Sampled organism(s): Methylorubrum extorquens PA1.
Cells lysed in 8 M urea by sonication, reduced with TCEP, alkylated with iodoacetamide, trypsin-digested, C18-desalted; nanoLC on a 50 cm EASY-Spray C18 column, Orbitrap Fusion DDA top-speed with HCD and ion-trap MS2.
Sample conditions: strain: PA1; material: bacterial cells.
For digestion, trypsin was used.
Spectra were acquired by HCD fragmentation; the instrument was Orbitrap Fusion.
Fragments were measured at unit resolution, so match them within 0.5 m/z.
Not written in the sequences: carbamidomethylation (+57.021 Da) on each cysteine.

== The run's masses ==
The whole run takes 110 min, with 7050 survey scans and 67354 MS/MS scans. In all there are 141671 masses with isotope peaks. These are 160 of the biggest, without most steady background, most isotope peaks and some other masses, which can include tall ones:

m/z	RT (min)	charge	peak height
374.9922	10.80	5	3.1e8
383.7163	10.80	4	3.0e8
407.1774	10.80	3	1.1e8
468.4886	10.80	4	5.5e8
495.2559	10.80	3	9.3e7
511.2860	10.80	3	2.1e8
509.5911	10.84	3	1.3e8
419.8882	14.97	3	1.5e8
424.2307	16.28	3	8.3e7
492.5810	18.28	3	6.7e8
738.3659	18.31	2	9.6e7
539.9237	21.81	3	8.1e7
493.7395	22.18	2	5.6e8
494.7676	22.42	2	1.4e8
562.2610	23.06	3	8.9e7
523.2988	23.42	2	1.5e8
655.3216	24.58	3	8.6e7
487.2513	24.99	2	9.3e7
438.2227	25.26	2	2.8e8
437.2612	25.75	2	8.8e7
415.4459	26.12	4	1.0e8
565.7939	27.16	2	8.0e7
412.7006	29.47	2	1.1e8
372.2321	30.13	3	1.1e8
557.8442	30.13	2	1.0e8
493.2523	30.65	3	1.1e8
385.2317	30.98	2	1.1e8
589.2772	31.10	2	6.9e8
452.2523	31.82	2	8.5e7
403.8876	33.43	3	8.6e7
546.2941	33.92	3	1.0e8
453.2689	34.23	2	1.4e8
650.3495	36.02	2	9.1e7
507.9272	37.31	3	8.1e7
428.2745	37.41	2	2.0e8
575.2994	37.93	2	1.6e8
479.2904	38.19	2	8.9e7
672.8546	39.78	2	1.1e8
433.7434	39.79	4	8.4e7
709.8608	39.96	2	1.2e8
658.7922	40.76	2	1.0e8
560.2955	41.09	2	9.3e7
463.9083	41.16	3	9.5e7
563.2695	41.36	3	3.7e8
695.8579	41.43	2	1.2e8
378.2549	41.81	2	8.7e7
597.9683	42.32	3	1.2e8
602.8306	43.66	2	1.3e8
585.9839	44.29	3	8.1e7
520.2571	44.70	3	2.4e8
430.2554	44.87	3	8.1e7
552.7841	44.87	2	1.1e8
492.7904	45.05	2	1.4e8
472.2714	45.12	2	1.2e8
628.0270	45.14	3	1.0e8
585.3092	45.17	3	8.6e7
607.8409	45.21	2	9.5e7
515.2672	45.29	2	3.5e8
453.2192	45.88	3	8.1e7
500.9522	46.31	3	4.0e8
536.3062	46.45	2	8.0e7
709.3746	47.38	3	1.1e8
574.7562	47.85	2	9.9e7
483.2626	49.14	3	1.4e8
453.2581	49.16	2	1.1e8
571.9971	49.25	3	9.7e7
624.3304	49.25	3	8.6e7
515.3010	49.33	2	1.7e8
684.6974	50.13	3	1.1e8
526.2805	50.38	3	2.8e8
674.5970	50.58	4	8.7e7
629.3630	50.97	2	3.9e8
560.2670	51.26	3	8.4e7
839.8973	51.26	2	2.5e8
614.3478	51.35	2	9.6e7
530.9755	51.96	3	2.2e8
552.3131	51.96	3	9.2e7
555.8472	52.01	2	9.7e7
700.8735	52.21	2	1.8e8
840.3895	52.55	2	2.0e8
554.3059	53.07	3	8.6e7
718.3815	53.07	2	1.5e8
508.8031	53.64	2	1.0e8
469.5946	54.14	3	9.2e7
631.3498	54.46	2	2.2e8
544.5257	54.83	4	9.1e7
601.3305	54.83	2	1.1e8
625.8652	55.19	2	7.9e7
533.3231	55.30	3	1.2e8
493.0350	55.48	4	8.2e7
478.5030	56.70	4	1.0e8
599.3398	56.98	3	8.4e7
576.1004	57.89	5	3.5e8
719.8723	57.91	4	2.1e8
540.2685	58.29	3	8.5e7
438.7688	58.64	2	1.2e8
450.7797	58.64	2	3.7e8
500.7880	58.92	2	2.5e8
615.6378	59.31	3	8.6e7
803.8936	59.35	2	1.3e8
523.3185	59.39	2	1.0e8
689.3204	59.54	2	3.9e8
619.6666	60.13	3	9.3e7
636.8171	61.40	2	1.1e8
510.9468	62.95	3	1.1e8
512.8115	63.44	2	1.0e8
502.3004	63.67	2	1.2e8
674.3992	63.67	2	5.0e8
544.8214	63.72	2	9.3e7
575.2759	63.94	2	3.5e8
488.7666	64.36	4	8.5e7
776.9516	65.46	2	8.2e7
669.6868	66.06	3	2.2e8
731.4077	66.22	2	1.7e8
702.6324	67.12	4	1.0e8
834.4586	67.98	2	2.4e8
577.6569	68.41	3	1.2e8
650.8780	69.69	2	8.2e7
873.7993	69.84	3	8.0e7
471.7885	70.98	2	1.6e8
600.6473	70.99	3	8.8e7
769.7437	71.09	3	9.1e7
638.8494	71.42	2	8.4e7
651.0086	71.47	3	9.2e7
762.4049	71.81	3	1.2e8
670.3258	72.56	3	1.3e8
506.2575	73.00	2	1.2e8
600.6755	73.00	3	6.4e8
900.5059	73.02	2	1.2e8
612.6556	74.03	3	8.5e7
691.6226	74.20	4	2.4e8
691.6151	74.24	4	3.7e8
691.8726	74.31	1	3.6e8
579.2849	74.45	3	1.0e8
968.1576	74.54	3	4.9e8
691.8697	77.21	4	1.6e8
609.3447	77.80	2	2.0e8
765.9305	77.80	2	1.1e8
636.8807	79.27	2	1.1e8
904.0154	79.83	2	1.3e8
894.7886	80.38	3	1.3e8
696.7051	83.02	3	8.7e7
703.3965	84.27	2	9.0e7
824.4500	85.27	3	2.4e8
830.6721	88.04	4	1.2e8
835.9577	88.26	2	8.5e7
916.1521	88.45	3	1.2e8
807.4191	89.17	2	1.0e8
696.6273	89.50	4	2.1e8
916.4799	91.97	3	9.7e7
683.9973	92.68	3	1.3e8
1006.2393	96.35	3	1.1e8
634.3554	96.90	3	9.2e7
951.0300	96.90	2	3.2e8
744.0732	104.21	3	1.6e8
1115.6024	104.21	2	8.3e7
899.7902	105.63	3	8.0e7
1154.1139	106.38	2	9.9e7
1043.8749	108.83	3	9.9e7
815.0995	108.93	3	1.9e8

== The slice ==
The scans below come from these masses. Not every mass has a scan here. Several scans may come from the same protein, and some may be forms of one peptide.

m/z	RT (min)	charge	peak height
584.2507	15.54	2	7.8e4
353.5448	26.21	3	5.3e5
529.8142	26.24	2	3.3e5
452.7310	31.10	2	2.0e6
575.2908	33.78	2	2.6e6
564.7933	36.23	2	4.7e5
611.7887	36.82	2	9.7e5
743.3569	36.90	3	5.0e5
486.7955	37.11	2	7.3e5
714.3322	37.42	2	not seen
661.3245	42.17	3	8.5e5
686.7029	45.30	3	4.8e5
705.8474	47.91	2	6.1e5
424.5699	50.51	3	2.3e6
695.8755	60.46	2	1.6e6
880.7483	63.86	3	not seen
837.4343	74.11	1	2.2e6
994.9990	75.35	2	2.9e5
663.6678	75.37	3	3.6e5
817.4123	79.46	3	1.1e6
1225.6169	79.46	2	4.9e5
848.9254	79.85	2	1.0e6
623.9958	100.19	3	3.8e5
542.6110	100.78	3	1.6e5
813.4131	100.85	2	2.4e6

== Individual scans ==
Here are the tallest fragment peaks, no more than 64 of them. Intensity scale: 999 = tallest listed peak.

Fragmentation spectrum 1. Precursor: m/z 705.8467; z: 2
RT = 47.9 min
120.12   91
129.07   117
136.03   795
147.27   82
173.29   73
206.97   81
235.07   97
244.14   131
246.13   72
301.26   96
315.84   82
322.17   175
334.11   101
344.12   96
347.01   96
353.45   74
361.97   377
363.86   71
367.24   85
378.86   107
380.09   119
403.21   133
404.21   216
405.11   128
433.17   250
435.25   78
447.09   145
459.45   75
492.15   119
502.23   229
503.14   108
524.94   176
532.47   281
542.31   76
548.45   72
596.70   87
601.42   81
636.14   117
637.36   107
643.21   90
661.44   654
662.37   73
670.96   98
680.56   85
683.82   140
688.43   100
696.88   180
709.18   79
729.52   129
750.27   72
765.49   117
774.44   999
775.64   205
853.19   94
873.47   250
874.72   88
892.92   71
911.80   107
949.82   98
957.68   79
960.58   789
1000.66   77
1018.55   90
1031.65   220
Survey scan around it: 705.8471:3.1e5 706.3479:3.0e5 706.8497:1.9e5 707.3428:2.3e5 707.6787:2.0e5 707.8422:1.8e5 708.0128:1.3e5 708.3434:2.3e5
Identified fragments: 246.13 -> y2 +AR | 347.01 -> y3 +T | 404.21 -> y4 +G | 532.47 -> y5 +Q | 661.44 -> y6 +E | 774.44 -> y7 +I | 873.47 -> y8 +V | 960.58 -> y9 +S | 1031.65 -> y10 +A | 380.09 -> b3 +ESY | 750.27 -> b7 | 433.17 -> b4-H2O | 696.88 -> prec-H2O 2+ | 136.03 -> imm. Y | 662.37 -> y6 iso1
Match: ESYASVIEQGTAR, 99%
From: Apolipoprotein A1/A4/E (KEC54_25680, A0AAX3WDI4, Methylorubrum extorquens)

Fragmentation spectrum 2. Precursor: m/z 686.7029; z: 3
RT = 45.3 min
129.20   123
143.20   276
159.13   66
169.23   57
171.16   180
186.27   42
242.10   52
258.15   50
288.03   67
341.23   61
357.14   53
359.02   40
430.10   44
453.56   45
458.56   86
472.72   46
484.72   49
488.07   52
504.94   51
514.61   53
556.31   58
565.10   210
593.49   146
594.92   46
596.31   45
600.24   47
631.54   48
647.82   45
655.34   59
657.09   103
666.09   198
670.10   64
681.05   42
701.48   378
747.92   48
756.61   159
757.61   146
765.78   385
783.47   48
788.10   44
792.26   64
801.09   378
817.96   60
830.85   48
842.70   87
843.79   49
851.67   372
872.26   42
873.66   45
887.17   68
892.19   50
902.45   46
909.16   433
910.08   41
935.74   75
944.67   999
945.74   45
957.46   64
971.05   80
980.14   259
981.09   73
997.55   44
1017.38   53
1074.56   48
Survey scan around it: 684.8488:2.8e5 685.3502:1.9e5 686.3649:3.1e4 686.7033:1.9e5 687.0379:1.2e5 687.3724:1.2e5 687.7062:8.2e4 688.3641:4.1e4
Identified fragments: 458.56 -> y4 | 873.66 -> y8 | 565.10 -> y10 2+ +RV | 666.09 -> y12 2+ +SD | 701.48 -> y13 2+ +A | 765.78 -> y14 2+ +Q | 851.67 -> y16 2+ +TA | 909.16 -> y17 2+ +D | 944.67 -> y18 2+ +A | 980.14 -> y19 2+ +A | 171.16 -> b2 +VA | 242.10 -> b3 +A | 357.14 -> b4 +D | 593.49 -> b12 2+ | 341.23 -> y3-H2O | 756.61 -> y14-H2O 2+ | 842.70 -> y16-H2O 2+ | 143.20 -> a2 | 657.09 -> y12-H2O 2+ or b7 | 801.09 -> y15 2+ or b16 2+
Match: VAADTAQASDRVSTQVVALR, 99%
From: Apolipoprotein A1/A4/E (KEC54_25680, A0AAX3WDI4, Methylorubrum extorquens)

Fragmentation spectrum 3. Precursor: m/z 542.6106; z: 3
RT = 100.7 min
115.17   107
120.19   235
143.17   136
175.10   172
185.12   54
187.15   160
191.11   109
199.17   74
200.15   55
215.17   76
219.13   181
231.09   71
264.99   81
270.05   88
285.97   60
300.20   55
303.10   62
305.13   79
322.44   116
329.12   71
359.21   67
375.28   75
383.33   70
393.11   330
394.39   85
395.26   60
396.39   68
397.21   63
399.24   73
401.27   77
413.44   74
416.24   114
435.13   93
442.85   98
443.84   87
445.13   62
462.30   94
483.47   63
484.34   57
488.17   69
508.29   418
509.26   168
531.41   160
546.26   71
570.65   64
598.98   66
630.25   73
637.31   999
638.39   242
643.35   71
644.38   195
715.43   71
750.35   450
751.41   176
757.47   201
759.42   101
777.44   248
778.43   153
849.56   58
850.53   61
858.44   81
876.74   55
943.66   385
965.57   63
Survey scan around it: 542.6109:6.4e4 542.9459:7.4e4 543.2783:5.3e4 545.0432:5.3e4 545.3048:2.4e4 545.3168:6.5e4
Identified fragments: 175.10 -> y1 +R | 393.11 -> y3 +AF | 508.29 -> y4 +D | 637.31 -> y5 +E | 750.35 -> y6 +I | 849.56 -> y7 +V | 219.13 -> b2 +FA | 462.30 -> b5 +VGS | 777.44 -> b8 +VTD | 305.13 -> y2-NH3 | 416.24 -> y7-H2O 2+ | 300.20 -> b3-H2O | 759.42 -> b8-H2O | 858.44 -> b9-H2O | 191.11 -> a2 | 120.19 -> imm. F | 509.26 -> y4 iso1 | 638.39 -> y5 iso1 | 751.41 -> y6 iso1 | 778.43 -> b8 iso1
Match: FAVGSVTDVIEDAFR, 99%
From: Beta-ketoacyl-[acyl-carrier-protein] synthase III (fabH, A0A1S1P7V4, Methylorubrum extorquens)

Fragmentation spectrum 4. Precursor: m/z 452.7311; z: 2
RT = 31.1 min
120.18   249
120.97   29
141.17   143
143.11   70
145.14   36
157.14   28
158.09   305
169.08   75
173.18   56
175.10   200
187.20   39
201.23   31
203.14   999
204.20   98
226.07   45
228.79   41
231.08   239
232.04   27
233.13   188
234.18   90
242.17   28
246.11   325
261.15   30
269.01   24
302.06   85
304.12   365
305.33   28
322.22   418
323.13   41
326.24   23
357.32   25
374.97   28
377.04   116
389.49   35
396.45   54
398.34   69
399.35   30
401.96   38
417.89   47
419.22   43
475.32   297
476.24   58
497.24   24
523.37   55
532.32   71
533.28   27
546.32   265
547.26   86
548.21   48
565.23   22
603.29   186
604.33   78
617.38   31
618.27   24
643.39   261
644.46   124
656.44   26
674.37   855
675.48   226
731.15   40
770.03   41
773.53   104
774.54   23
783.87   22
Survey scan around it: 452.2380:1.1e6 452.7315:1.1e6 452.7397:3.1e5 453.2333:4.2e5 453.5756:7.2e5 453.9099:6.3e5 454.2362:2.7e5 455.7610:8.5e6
Identified fragments: 175.10 -> y1 +R | 304.12 -> y2 +E | 419.22 -> y3 +D | 532.32 -> y4 +L | 603.29 -> y5 +A | 674.37 -> y6 +A | 773.53 -> y7 +V | 231.08 -> b2 +MV | 302.06 -> b3 +A | 157.14 -> y1-H2O | 158.09 -> y1-NH3 | 203.14 -> a2 | 533.28 -> y4 iso1 | 604.33 -> y5 iso1 | 675.48 -> y6 iso1 | 774.54 -> y7 iso1
Match: MVAALDER, 99%
From: Apolipoprotein A1/A4/E (KEC54_25680, A0AAX3WDI4, Methylorubrum extorquens)

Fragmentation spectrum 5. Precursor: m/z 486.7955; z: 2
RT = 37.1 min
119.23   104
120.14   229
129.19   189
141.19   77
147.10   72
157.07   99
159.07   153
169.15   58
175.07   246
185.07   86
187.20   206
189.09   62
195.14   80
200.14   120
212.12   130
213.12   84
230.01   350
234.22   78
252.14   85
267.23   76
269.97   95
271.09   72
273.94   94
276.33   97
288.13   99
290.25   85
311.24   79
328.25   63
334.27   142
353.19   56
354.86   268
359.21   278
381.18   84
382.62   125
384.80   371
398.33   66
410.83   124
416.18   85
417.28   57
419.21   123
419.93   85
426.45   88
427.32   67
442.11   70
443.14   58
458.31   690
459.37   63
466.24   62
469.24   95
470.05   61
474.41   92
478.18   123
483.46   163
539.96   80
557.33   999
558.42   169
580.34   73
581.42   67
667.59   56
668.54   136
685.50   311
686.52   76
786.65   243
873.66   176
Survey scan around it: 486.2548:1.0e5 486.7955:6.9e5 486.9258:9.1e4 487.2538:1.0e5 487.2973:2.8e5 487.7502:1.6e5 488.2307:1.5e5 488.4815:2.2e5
Identified fragments: 175.07 -> y1 +R | 359.21 -> y3 +AL | 458.31 -> y4 +V | 230.01 -> y4 2+ | 557.33 -> y5 +V | 685.50 -> y6 +Q | 786.65 -> y7 +T | 873.66 -> y8 +S | 187.20 -> b2 +VS | 416.18 -> b4 +TQ | 384.80 -> y7-H2O 2+ | 169.15 -> b2-H2O | 398.33 -> b4-H2O | 159.07 -> a2 | 288.13 -> b3 or y2 | 668.54 -> y6-NH3 or b7-NH3 | 478.18 -> prec-H2O 2+ | 459.37 -> y4 iso1 | 558.42 -> y5 iso1 | 686.52 -> y6 iso1
Match: VSTQVVALR, 99%
From: Apolipoprotein A1/A4/E (KEC54_25680, A0AAX3WDI4, Methylorubrum extorquens)

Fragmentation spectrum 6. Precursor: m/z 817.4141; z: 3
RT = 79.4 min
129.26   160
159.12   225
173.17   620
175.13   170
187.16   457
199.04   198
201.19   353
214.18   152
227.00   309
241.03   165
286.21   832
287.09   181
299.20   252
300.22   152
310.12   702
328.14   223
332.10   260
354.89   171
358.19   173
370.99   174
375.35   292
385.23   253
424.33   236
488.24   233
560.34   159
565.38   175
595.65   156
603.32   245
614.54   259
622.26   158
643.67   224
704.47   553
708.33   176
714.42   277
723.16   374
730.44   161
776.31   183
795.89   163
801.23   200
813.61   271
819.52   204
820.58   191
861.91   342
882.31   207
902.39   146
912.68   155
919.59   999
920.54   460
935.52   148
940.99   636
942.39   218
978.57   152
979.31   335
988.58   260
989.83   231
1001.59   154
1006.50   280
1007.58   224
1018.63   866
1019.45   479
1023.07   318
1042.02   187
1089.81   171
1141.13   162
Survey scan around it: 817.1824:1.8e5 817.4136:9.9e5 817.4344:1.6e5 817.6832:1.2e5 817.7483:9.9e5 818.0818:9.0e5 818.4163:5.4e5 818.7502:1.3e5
Identified fragments: 175.13 -> y1 +R | 375.35 -> y3 +AE | 488.24 -> y4 +L | 603.32 -> y5 +D | 704.47 -> y6 +T | 919.59 -> y8 +TN | 1018.63 -> y9 +V | 723.16 -> y13 2+ | 187.16 -> b2 +SV | 286.21 -> b3 +V | 385.23 -> b4 +V | 730.44 -> b8 | 1006.50 -> b10 +YL | 358.19 -> y3-NH3 | 1001.59 -> y9-NH3 | 424.33 -> b5-H2O | 988.58 -> b10-H2O | 159.12 -> a2 | 978.57 -> a10 | 920.54 -> y8 iso1 | 1007.58 -> b10 iso1 | 1019.45 -> y9 iso1
Match: SVVVGCGAYLPETVVTNTDLAER, 99%
From: Beta-ketoacyl-[acyl-carrier-protein] synthase III (fabH, A0A1S1P7V4, Methylorubrum extorquens)

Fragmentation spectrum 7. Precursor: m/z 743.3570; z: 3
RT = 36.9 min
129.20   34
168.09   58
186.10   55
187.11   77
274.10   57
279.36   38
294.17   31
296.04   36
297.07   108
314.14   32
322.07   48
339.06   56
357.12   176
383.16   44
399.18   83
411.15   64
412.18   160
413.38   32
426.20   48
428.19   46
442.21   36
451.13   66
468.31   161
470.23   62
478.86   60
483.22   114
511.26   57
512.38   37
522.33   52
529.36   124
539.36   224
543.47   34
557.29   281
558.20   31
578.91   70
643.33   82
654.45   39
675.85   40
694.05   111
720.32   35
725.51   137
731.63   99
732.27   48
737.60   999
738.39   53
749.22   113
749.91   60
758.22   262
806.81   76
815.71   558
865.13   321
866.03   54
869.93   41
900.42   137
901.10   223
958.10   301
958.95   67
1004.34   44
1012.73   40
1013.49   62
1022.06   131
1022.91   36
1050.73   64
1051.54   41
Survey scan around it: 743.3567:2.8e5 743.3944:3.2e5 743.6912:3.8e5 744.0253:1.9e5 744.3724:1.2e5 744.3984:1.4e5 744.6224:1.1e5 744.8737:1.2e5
Identified fragments: 578.91 -> y10 2+ | 643.33 -> y11 2+ +E | 694.05 -> y12 2+ +T | 815.71 -> y14 2+ +DQ | 865.13 -> y15 2+ +V | 900.42 -> y16 2+ +A | 958.10 -> y17 2+ +D | 1022.06 -> y18 2+ +Q | 1050.73 -> y19 2+ +G | 186.10 -> b2 +QG | 314.14 -> b3 +Q | 168.09 -> b2-H2O | 296.04 -> b3-H2O | 297.07 -> b3-NH3 | 411.15 -> b4-H2O | 412.18 -> b4-NH3 | 483.22 -> b5-NH3 | 749.22 -> y13-H2O 2+ or y13-NH3 2+ | 758.22 -> y13 2+ or y6 | 737.60 -> prec-H2O 3+
Match: QGQDAVDQTEAETPAENLRR, 99%
From: Uncharacterized protein (Mchl_0936, B7L263, Methylorubrum extorquens)

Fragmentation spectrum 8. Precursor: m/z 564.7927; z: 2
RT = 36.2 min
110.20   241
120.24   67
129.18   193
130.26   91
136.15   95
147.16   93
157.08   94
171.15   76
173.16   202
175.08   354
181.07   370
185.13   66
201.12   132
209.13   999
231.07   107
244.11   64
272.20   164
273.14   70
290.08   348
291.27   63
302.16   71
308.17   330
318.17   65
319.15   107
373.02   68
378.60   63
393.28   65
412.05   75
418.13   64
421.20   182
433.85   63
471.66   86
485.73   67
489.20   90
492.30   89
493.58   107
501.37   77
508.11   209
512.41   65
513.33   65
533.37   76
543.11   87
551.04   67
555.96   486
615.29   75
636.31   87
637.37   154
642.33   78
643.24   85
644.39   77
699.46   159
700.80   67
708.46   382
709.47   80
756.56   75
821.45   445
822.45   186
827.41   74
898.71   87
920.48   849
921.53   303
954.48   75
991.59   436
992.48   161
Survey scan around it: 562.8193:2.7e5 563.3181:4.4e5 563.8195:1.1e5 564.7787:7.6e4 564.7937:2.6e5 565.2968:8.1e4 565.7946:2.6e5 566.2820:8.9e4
Identified fragments: 175.08 -> y1 +R | 290.08 -> y2 +D | 508.11 -> y4 +AF | 637.37 -> y5 +E | 319.15 -> y5 2+ | 708.46 -> y6 +A | 821.45 -> y7 +L | 920.48 -> y8 +V | 991.59 -> y9 +A | 209.13 -> b2 +HA | 308.17 -> b3 +V | 421.20 -> b4 +L | 492.30 -> b5 +A | 954.48 -> b9 | 157.08 -> y1-H2O | 272.20 -> y2-H2O | 181.07 -> a2 | 393.28 -> a4 | 555.96 -> prec-H2O 2+ | 120.24 -> imm. F | 709.47 -> y6 iso1 | 822.45 -> y7 iso1 | 921.53 -> y8 iso1 | 992.48 -> y9 iso1
Match: HAVLAEAFDR, 99%
From: Apolipoprotein A1/A4/E (KEC54_25680, A0AAX3WDI4, Methylorubrum extorquens)

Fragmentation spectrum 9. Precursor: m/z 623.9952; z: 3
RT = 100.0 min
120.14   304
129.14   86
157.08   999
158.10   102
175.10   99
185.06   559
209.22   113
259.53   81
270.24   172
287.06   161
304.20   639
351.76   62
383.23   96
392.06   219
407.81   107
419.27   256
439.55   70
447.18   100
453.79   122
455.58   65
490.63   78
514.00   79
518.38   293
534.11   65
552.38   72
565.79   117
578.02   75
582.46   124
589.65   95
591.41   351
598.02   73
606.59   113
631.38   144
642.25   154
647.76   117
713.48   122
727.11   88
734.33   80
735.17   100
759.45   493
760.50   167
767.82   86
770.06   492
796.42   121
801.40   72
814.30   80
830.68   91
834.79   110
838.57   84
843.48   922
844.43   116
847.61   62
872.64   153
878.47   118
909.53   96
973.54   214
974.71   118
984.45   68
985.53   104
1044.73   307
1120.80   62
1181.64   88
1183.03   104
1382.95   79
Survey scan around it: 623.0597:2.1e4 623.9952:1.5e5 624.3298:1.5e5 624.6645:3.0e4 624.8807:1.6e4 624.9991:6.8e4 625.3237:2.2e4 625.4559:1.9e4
Identified fragments: 175.10 -> y1 +R | 304.20 -> y2 +E | 419.27 -> y3 +D | 518.38 -> y4 +V | 631.38 -> y5 +L | 351.76 -> y6 2+ +A | 759.45 -> y7 +G | 872.64 -> y8 +L | 973.54 -> y9 +T | 1044.73 -> y10 +A | 1181.64 -> y11 +H | 591.41 -> y11 2+ | 647.76 -> y12 2+ +I | 770.06 -> y14 2+ +DE | 843.48 -> y15 2+ +F | 185.06 -> b2 +AL | 447.18 -> b4 +FD | 582.46 -> y11-H2O 2+ | 157.08 -> y1-H2O or a2 | 120.14 -> imm. F | 760.50 -> y7 iso1 | 974.71 -> y9 iso1
Match: ALFDEIHATLGALVDER, 99%
From: Apolipoprotein A1/A4/E (KEC54_25680, A0AAX3WDI4, Methylorubrum extorquens)

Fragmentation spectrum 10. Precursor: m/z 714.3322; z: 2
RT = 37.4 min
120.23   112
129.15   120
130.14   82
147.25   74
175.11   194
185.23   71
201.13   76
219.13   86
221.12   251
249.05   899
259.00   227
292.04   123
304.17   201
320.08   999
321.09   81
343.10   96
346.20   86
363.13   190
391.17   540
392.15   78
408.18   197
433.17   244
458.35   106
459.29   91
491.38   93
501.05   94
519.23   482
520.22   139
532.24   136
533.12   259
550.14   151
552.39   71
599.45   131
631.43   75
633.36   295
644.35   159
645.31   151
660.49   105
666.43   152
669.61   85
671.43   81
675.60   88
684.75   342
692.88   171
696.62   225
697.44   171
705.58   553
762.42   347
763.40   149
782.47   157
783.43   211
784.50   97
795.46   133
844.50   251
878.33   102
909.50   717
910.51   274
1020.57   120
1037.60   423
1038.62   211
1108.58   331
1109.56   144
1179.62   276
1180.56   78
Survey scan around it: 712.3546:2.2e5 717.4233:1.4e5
Identified fragments: 175.11 -> y1 +R | 304.17 -> y2 +E | 433.17 -> y3 +E | 532.24 -> y4 +V | 633.36 -> y5 +T | 762.42 -> y6 +E | 909.50 -> y7 +F | 1037.60 -> y8 +Q | 1108.58 -> y9 +A | 1179.62 -> y10 +A | 249.05 -> b2 +(pyro)-QH | 320.08 -> b3 +A | 391.17 -> b4 +A | 519.23 -> b5 +Q | 666.43 -> b6 +F | 795.46 -> b7 +E | 878.33 -> b8-H2O | 221.12 -> a2 | 363.13 -> a4 | 705.58 -> prec-H2O 2+ | 120.23 -> imm. F | 392.15 -> b4 iso1 | 520.22 -> b5 iso1 | 763.40 -> y6 iso1 | 910.51 -> y7 iso1 | 1038.62 -> y8 iso1 | 1109.56 -> y9 iso1 | 1180.56 -> y10 iso1
Match: (pyro)-QHAAQFETVEER, 99%
From: Apolipoprotein A1/A4/E (KEC54_25680, A0AAX3WDI4, Methylorubrum extorquens)

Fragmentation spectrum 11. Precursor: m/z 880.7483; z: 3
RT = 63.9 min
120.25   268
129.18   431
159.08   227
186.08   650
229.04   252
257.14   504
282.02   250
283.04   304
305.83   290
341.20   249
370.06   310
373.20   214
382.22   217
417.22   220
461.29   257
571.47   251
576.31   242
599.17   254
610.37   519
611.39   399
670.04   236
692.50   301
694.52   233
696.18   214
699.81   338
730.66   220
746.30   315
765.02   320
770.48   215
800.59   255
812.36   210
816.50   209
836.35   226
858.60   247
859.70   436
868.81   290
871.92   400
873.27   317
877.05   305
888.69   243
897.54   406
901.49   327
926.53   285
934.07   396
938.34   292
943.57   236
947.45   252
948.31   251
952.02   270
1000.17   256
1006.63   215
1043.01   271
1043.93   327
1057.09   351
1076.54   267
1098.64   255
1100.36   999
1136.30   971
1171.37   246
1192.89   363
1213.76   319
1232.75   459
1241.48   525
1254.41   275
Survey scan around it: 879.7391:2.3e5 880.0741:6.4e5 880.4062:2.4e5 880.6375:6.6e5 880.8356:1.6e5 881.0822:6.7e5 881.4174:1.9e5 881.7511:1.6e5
Identified fragments: 461.29 -> y5 | 576.31 -> y6 +D | 888.69 -> y9 +AQI | 670.04 -> y13 2+ | 812.36 -> y15 2+ +RQ | 934.07 -> y17 2+ +DE | 1043.01 -> y19 2+ +AF | 1100.36 -> y20 2+ +D | 1136.30 -> y21 2+ +A | 1192.89 -> y22 2+ +L | 186.08 -> b2 +AN | 257.14 -> b3 +A | 370.06 -> b4 +L | 229.04 -> a3 or y2-NH3 | 120.25 -> imm. F
Match: ANALADAFDERQDAYTAQIDGGTAR, 90%
From: Apolipoprotein A1/A4/E (KEC54_25680, A0AAX3WDI4, Methylorubrum extorquens)

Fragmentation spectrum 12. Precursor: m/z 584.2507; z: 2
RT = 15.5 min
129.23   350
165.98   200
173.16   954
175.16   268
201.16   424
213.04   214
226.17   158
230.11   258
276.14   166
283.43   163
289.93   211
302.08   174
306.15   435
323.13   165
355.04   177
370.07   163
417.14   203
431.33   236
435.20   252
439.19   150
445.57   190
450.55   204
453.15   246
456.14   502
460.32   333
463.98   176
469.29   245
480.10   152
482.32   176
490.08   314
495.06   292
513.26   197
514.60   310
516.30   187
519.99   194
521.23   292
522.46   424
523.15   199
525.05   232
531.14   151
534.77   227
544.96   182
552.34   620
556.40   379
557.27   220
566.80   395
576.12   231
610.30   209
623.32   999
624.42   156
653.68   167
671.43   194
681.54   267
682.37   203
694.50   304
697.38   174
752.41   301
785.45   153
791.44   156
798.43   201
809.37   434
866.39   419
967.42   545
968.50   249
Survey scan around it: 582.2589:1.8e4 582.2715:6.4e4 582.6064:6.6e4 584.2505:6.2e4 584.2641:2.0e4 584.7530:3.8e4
Identified fragments: 175.16 -> y1 +R | 306.15 -> y2 +M | 435.20 -> y3 +E | 522.46 -> y4 +S | 623.32 -> y5 +T | 694.50 -> y6 +A | 809.37 -> y7 +D | 469.29 -> y8 2+ +Q | 519.99 -> y9 2+ +T | 213.04 -> b2-H2O | 456.14 -> b4-H2O | 624.42 -> y5 iso1
Match: ETQDATSEMR, 99%
From: Apolipoprotein A1/A4/E (KEC54_25680, A0AAX3WDI4, Methylorubrum extorquens)

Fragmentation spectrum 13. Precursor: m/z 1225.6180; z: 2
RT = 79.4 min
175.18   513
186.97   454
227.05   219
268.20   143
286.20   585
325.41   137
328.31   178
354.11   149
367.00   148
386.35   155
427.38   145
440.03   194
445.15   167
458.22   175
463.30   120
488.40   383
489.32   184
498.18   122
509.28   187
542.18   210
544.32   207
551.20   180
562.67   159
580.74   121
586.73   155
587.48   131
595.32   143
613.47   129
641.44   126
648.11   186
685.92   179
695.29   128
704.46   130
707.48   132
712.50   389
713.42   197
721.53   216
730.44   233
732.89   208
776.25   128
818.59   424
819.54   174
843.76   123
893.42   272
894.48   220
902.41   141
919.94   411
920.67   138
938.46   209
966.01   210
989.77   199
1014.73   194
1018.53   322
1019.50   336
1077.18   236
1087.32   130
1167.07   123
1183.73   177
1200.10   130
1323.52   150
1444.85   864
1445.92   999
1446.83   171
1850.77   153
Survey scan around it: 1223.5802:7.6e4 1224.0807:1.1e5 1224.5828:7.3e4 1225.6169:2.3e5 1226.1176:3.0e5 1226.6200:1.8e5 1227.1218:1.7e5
Same neutral mass as scan 6, in a different charge state and at about the same time. The peaks in common include scan 6's b2, b3, b8, y1, y4, y6 and y9.
Identified fragments: 175.18 -> y1 +R | 488.40 -> y4 +LAE | 704.46 -> y6 +TD | 818.59 -> y7 +N | 1018.53 -> y9 +VT | 1444.85 -> y13 | 186.97 -> b2 +SV | 286.20 -> b3 +V | 730.44 -> b8 | 893.42 -> b9 +Y | 902.41 -> y8-NH3 | 268.20 -> b3-H2O | 641.44 -> b7-H2O | 712.50 -> b8-H2O | 713.42 -> b8-H2O iso1 | 819.54 -> y7 iso1
Match: SVVVGCGAYLPETVVTNTDLAER, 99%
From: Beta-ketoacyl-[acyl-carrier-protein] synthase III (fabH, A0A1S1P7V4, Methylorubrum extorquens)

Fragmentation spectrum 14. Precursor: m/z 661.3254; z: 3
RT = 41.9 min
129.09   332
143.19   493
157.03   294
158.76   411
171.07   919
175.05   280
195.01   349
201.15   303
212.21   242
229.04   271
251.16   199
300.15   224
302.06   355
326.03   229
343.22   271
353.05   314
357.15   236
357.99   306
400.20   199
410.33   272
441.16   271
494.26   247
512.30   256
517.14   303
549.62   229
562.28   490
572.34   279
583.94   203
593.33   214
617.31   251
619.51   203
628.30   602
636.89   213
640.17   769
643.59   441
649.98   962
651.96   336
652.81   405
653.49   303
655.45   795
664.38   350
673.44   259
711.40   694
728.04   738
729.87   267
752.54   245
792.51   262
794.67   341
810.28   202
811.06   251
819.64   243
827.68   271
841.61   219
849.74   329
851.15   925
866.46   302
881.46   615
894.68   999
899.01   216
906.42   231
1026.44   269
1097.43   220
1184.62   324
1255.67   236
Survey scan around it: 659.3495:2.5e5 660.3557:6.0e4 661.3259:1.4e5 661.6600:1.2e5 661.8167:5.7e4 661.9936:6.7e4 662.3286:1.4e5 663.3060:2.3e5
Identified fragments: 175.05 -> y1 +R | 441.16 -> y3 +HE | 512.30 -> y4 +A | 640.17 -> y5 +Q | 711.40 -> y6 +A | 810.28 -> y7 +V | 1026.44 -> y9 +DT | 1097.43 -> y10 +A | 549.62 -> y10 2+ | 1184.62 -> y11 +S | 1255.67 -> y12 +A | 628.30 -> y12 2+ | 728.04 -> y15 2+ +GAA | 849.74 -> y17 2+ +DE | 906.42 -> y18 2+ +L | 171.07 -> b2 +VA | 157.03 -> y1-H2O | 494.26 -> y4-H2O | 583.94 -> y11-H2O 2+ | 619.51 -> y12-H2O 2+ | 143.19 -> a2 | 792.51 -> y16 2+ or y7-H2O | 655.45 -> prec-H2O 3+
Match: VALDEGAAASADTVAQAHER, 99%
From: Apolipoprotein A1/A4/E (KEC54_25680, A0AAX3WDI4, Methylorubrum extorquens)

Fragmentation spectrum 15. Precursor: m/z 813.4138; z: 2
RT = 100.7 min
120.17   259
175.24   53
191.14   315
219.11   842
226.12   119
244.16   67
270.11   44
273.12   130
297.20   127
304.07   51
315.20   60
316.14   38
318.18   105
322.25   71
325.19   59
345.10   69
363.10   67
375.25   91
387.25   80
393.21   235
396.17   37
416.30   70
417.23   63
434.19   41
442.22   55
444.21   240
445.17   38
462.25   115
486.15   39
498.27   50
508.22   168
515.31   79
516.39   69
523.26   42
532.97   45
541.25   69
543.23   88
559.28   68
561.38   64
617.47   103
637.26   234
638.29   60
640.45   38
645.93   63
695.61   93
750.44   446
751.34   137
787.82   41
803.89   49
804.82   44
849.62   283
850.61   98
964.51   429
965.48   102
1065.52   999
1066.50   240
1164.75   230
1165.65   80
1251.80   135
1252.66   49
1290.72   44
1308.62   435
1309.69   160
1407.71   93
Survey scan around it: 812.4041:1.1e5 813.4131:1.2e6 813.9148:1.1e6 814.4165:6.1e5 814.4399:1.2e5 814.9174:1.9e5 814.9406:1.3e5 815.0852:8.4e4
The same neutral mass as scan 3, at another charge and at about the same time. The peaks in common include that scan's b2, b5, y1, y3, y4, y5, y6 and y7.
Identified fragments: 175.24 -> y1 +R | 322.25 -> y2 +F | 393.21 -> y3 +A | 508.22 -> y4 +D | 637.26 -> y5 +E | 750.44 -> y6 +I | 849.62 -> y7 +V | 964.51 -> y8 +D | 1065.52 -> y9 +T | 1164.75 -> y10 +V | 1251.80 -> y11 +S | 1308.62 -> y12 +G | 1407.71 -> y13 +V | 219.11 -> b2 +FA | 318.18 -> b3 +V | 375.25 -> b4 +G | 462.25 -> b5 +S | 561.38 -> b6 +V | 416.30 -> y7-H2O 2+ | 617.47 -> y11-H2O 2+ | 1290.72 -> y12-H2O | 645.93 -> y12-H2O 2+ | 444.21 -> b5-H2O | 543.23 -> b6-H2O | 191.14 -> a2 | 434.19 -> a5 | 638.29 -> y5 iso1 | 751.34 -> y6 iso1 | 850.61 -> y7 iso1 | 965.48 -> y8 iso1 | 1066.50 -> y9 iso1 | 1165.65 -> y10 iso1 | 1252.66 -> y11 iso1 | 1309.69 -> y12 iso1
Match: FAVGSVTDVIEDAFR, 99%
From: Beta-ketoacyl-[acyl-carrier-protein] synthase III (fabH, A0A1S1P7V4, Methylorubrum extorquens)

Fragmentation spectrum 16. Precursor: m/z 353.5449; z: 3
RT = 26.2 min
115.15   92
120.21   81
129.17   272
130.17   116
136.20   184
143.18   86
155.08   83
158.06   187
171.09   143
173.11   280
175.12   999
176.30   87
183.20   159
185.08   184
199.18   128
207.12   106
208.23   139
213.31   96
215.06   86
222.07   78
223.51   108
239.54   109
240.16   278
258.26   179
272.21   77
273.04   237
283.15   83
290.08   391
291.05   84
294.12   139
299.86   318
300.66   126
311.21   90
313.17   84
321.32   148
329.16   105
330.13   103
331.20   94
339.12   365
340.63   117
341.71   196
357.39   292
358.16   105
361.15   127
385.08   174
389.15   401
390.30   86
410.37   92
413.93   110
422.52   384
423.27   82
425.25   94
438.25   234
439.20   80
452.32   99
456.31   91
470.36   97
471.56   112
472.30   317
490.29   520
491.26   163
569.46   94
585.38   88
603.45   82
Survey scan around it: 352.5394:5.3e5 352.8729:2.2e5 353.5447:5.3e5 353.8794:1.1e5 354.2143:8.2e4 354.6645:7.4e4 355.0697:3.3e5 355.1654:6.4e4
Identified fragments: 175.12 -> y1 +R | 290.08 -> y2 +D | 389.15 -> y3 +V | 490.29 -> y4 +T | 603.45 -> y5 +L | 258.26 -> b2 +EK | 456.31 -> b4 +VV | 569.46 -> b5 +L | 272.21 -> y2-H2O | 240.16 -> b2-H2O | 339.12 -> b3-H2O | 390.30 -> y3 iso1 | 491.26 -> y4 iso1
Match: EKVVLTVDR, 99%
From: Beta-ketoacyl-[acyl-carrier-protein] synthase III (fabH, A0A1S1P7V4, Methylorubrum extorquens)

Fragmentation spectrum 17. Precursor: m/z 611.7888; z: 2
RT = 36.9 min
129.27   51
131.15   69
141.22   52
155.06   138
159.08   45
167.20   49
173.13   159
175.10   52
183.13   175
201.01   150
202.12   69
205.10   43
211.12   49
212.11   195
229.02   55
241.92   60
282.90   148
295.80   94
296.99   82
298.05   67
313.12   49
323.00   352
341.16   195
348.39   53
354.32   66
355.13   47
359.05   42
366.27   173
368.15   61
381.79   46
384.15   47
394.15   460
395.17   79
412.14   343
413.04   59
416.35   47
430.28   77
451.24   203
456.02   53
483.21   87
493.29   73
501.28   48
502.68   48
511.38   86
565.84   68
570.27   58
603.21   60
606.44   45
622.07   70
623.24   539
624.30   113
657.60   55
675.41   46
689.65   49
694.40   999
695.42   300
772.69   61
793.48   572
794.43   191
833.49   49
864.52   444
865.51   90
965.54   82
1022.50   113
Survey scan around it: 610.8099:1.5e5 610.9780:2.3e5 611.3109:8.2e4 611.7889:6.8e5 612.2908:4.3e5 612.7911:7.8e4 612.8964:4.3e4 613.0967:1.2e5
Identified fragments: 175.10 -> y1 +R | 451.24 -> y3 +FE | 623.24 -> y5 +GD | 694.40 -> y6 +A | 793.48 -> y7 +V | 864.52 -> y8 +A | 965.54 -> y9 +T | 483.21 -> y9 2+ | 1022.50 -> y10 +G | 201.01 -> b2 +EA | 359.05 -> b4 +GT | 430.28 -> b5 +A | 183.13 -> b2-H2O | 341.16 -> b4-H2O | 412.14 -> b5-H2O | 511.38 -> b6-H2O | 173.13 -> a2 | 501.28 -> a6 | 413.04 -> b5-H2O iso1 | 624.30 -> y5 iso1 | 695.42 -> y6 iso1 | 794.43 -> y7 iso1 | 865.51 -> y8 iso1
Match: EAGTAVAGDFER, 99%
From: Apolipoprotein A1/A4/E (KEC54_25680, A0AAX3WDI4, Methylorubrum extorquens)

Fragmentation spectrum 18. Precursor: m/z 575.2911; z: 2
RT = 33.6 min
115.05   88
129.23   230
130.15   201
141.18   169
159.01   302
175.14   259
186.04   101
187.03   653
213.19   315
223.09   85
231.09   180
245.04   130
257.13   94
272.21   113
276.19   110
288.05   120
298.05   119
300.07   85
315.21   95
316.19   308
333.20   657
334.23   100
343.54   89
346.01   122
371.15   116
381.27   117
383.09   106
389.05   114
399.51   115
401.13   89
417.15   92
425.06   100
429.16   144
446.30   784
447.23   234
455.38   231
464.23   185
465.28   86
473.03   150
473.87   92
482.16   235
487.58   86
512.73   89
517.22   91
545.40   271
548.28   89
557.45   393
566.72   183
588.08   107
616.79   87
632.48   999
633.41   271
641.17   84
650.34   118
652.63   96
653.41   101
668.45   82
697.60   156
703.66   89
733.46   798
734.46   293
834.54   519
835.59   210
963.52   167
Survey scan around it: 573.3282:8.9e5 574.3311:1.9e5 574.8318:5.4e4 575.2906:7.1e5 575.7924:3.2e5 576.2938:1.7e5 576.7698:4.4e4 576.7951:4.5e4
Identified fragments: 175.14 -> y1 +R | 276.19 -> y2 +T | 333.20 -> y3 +G | 446.30 -> y4 +L | 545.40 -> y5 +V | 632.48 -> y6 +S | 733.46 -> y7 +T | 834.54 -> y8 +T | 963.52 -> y9 +E | 187.03 -> b2 +AD | 316.19 -> b3 +E | 417.15 -> b4 +T | 315.21 -> y3-H2O | 298.05 -> b3-H2O | 159.01 -> a2 | 288.05 -> a3 | 447.23 -> y4 iso1 | 633.41 -> y6 iso1 | 734.46 -> y7 iso1 | 835.59 -> y8 iso1
Match: ADETTSVLGTR, 99%
From: Beta-ketoacyl-[acyl-carrier-protein] synthase III (fabH, A0A1S1P7V4, Methylorubrum extorquens)

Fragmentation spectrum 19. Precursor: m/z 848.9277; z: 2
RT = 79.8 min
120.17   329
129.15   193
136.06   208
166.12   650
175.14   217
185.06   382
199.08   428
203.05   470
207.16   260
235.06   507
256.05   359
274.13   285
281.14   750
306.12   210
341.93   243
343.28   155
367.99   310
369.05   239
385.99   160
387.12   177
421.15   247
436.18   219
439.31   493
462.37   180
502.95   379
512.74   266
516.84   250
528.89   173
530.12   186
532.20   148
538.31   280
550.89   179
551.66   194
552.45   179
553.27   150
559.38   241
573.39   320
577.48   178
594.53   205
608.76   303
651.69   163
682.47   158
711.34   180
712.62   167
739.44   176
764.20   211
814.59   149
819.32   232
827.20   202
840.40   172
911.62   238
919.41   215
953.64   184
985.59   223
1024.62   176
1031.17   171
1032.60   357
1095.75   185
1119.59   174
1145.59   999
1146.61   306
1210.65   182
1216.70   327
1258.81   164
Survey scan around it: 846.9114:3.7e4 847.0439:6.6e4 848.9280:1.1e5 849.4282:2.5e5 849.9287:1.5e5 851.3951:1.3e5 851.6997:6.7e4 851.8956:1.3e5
Identified fragments: none
Match: none found

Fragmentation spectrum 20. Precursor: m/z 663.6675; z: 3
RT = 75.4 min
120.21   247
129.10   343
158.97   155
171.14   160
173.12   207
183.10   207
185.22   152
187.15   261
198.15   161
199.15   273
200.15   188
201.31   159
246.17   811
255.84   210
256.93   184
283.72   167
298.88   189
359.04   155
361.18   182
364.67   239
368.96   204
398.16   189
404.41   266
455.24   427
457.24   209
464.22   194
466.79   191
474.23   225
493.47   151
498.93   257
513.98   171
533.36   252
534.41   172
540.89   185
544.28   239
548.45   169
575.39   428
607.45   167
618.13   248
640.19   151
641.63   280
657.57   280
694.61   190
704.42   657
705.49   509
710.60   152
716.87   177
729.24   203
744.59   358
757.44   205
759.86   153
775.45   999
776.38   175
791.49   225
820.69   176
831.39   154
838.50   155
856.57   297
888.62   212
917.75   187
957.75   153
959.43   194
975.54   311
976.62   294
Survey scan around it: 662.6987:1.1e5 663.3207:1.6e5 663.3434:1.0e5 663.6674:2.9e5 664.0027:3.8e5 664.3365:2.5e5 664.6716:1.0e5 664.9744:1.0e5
Identified fragments: 246.17 -> y2 +AR | 361.18 -> y3 +D | 474.23 -> y4 +L | 575.39 -> y5 +T | 704.42 -> y6 +E | 775.45 -> y7 +A | 888.62 -> y8 +L | 975.54 -> y9 +S | 544.28 -> b6 | 856.57 -> b9 +LAQ | 464.22 -> b10 2+ +A | 757.44 -> y7-H2O | 183.10 -> b2-H2O | 838.50 -> b9-H2O | 498.93 -> b11-H2O 2+ | 173.12 -> a2 | 455.24 -> b5-H2O or b10-H2O 2+ | 776.38 -> y7 iso1
Match: EASQGALAQASSLAETLDAR, 99%
From: Apolipoprotein A1/A4/E (KEC54_25680, A0AAX3WDI4, Methylorubrum extorquens)

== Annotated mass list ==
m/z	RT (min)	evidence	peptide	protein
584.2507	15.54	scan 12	ETQDATSEMR	Apolipoprotein A1/A4/E (A0AAX3WDI4)
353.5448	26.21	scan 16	EKVVLTVDR	fabH
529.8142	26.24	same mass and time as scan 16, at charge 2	EKVVLTVDR	fabH
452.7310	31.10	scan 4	MVAALDER	Apolipoprotein A1/A4/E (A0AAX3WDI4)
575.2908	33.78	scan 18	ADETTSVLGTR	fabH
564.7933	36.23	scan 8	HAVLAEAFDR	Apolipoprotein A1/A4/E (A0AAX3WDI4)
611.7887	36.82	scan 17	EAGTAVAGDFER	Apolipoprotein A1/A4/E (A0AAX3WDI4)
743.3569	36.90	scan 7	QGQDAVDQTEAETPAENLRR	Uncharacterized protein (B7L263)
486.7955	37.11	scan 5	VSTQVVALR	Apolipoprotein A1/A4/E (A0AAX3WDI4)
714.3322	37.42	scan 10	(pyro)-QHAAQFETVEER	Apolipoprotein A1/A4/E (A0AAX3WDI4)
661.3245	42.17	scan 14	VALDEGAAASADTVAQAHER	Apolipoprotein A1/A4/E (A0AAX3WDI4)
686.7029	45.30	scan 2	VAADTAQASDRVSTQVVALR	Apolipoprotein A1/A4/E (A0AAX3WDI4)
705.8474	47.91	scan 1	ESYASVIEQGTAR	Apolipoprotein A1/A4/E (A0AAX3WDI4)
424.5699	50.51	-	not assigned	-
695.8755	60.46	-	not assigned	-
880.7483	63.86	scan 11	ANALADAFDERQDAYTAQIDGGTAR	Apolipoprotein A1/A4/E (A0AAX3WDI4)
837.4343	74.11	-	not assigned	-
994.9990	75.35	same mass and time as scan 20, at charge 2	EASQGALAQASSLAETLDAR	Apolipoprotein A1/A4/E (A0AAX3WDI4)
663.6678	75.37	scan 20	EASQGALAQASSLAETLDAR	Apolipoprotein A1/A4/E (A0AAX3WDI4)
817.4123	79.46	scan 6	SVVVGCGAYLPETVVTNTDLAER	fabH
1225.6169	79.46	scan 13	SVVVGCGAYLPETVVTNTDLAER	fabH
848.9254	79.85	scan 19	not assigned	-
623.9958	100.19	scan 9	ALFDEIHATLGALVDER	Apolipoprotein A1/A4/E (A0AAX3WDI4)
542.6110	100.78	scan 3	FAVGSVTDVIEDAFR	fabH
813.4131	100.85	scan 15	FAVGSVTDVIEDAFR	fabH

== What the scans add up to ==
- Scans 1, 2, 4, 5, 8, 9, 10, 11, 12, 14, 17 and 20: 12 peptides of Apolipoprotein A1/A4/E (KEC54_25680, A0AAX3WDI4, Methylorubrum extorquens). These scans cover residues 1794-1810, 1888-1912, 1923-1934, 1972-1984, 2021-2028, 2104-2113, 2255-2274, 2325-2364, 2453-2464 and 2537-2546 of its 2801 residues.
- Scans 3, 6, 13, 15, 16 and 18: 4 peptides of Beta-ketoacyl-[acyl-carrier-protein] synthase III (fabH, A0A1S1P7V4, Methylorubrum extorquens). These scans cover residues 6-28, 51-61, 224-238 and 272-280 of its 326 residues.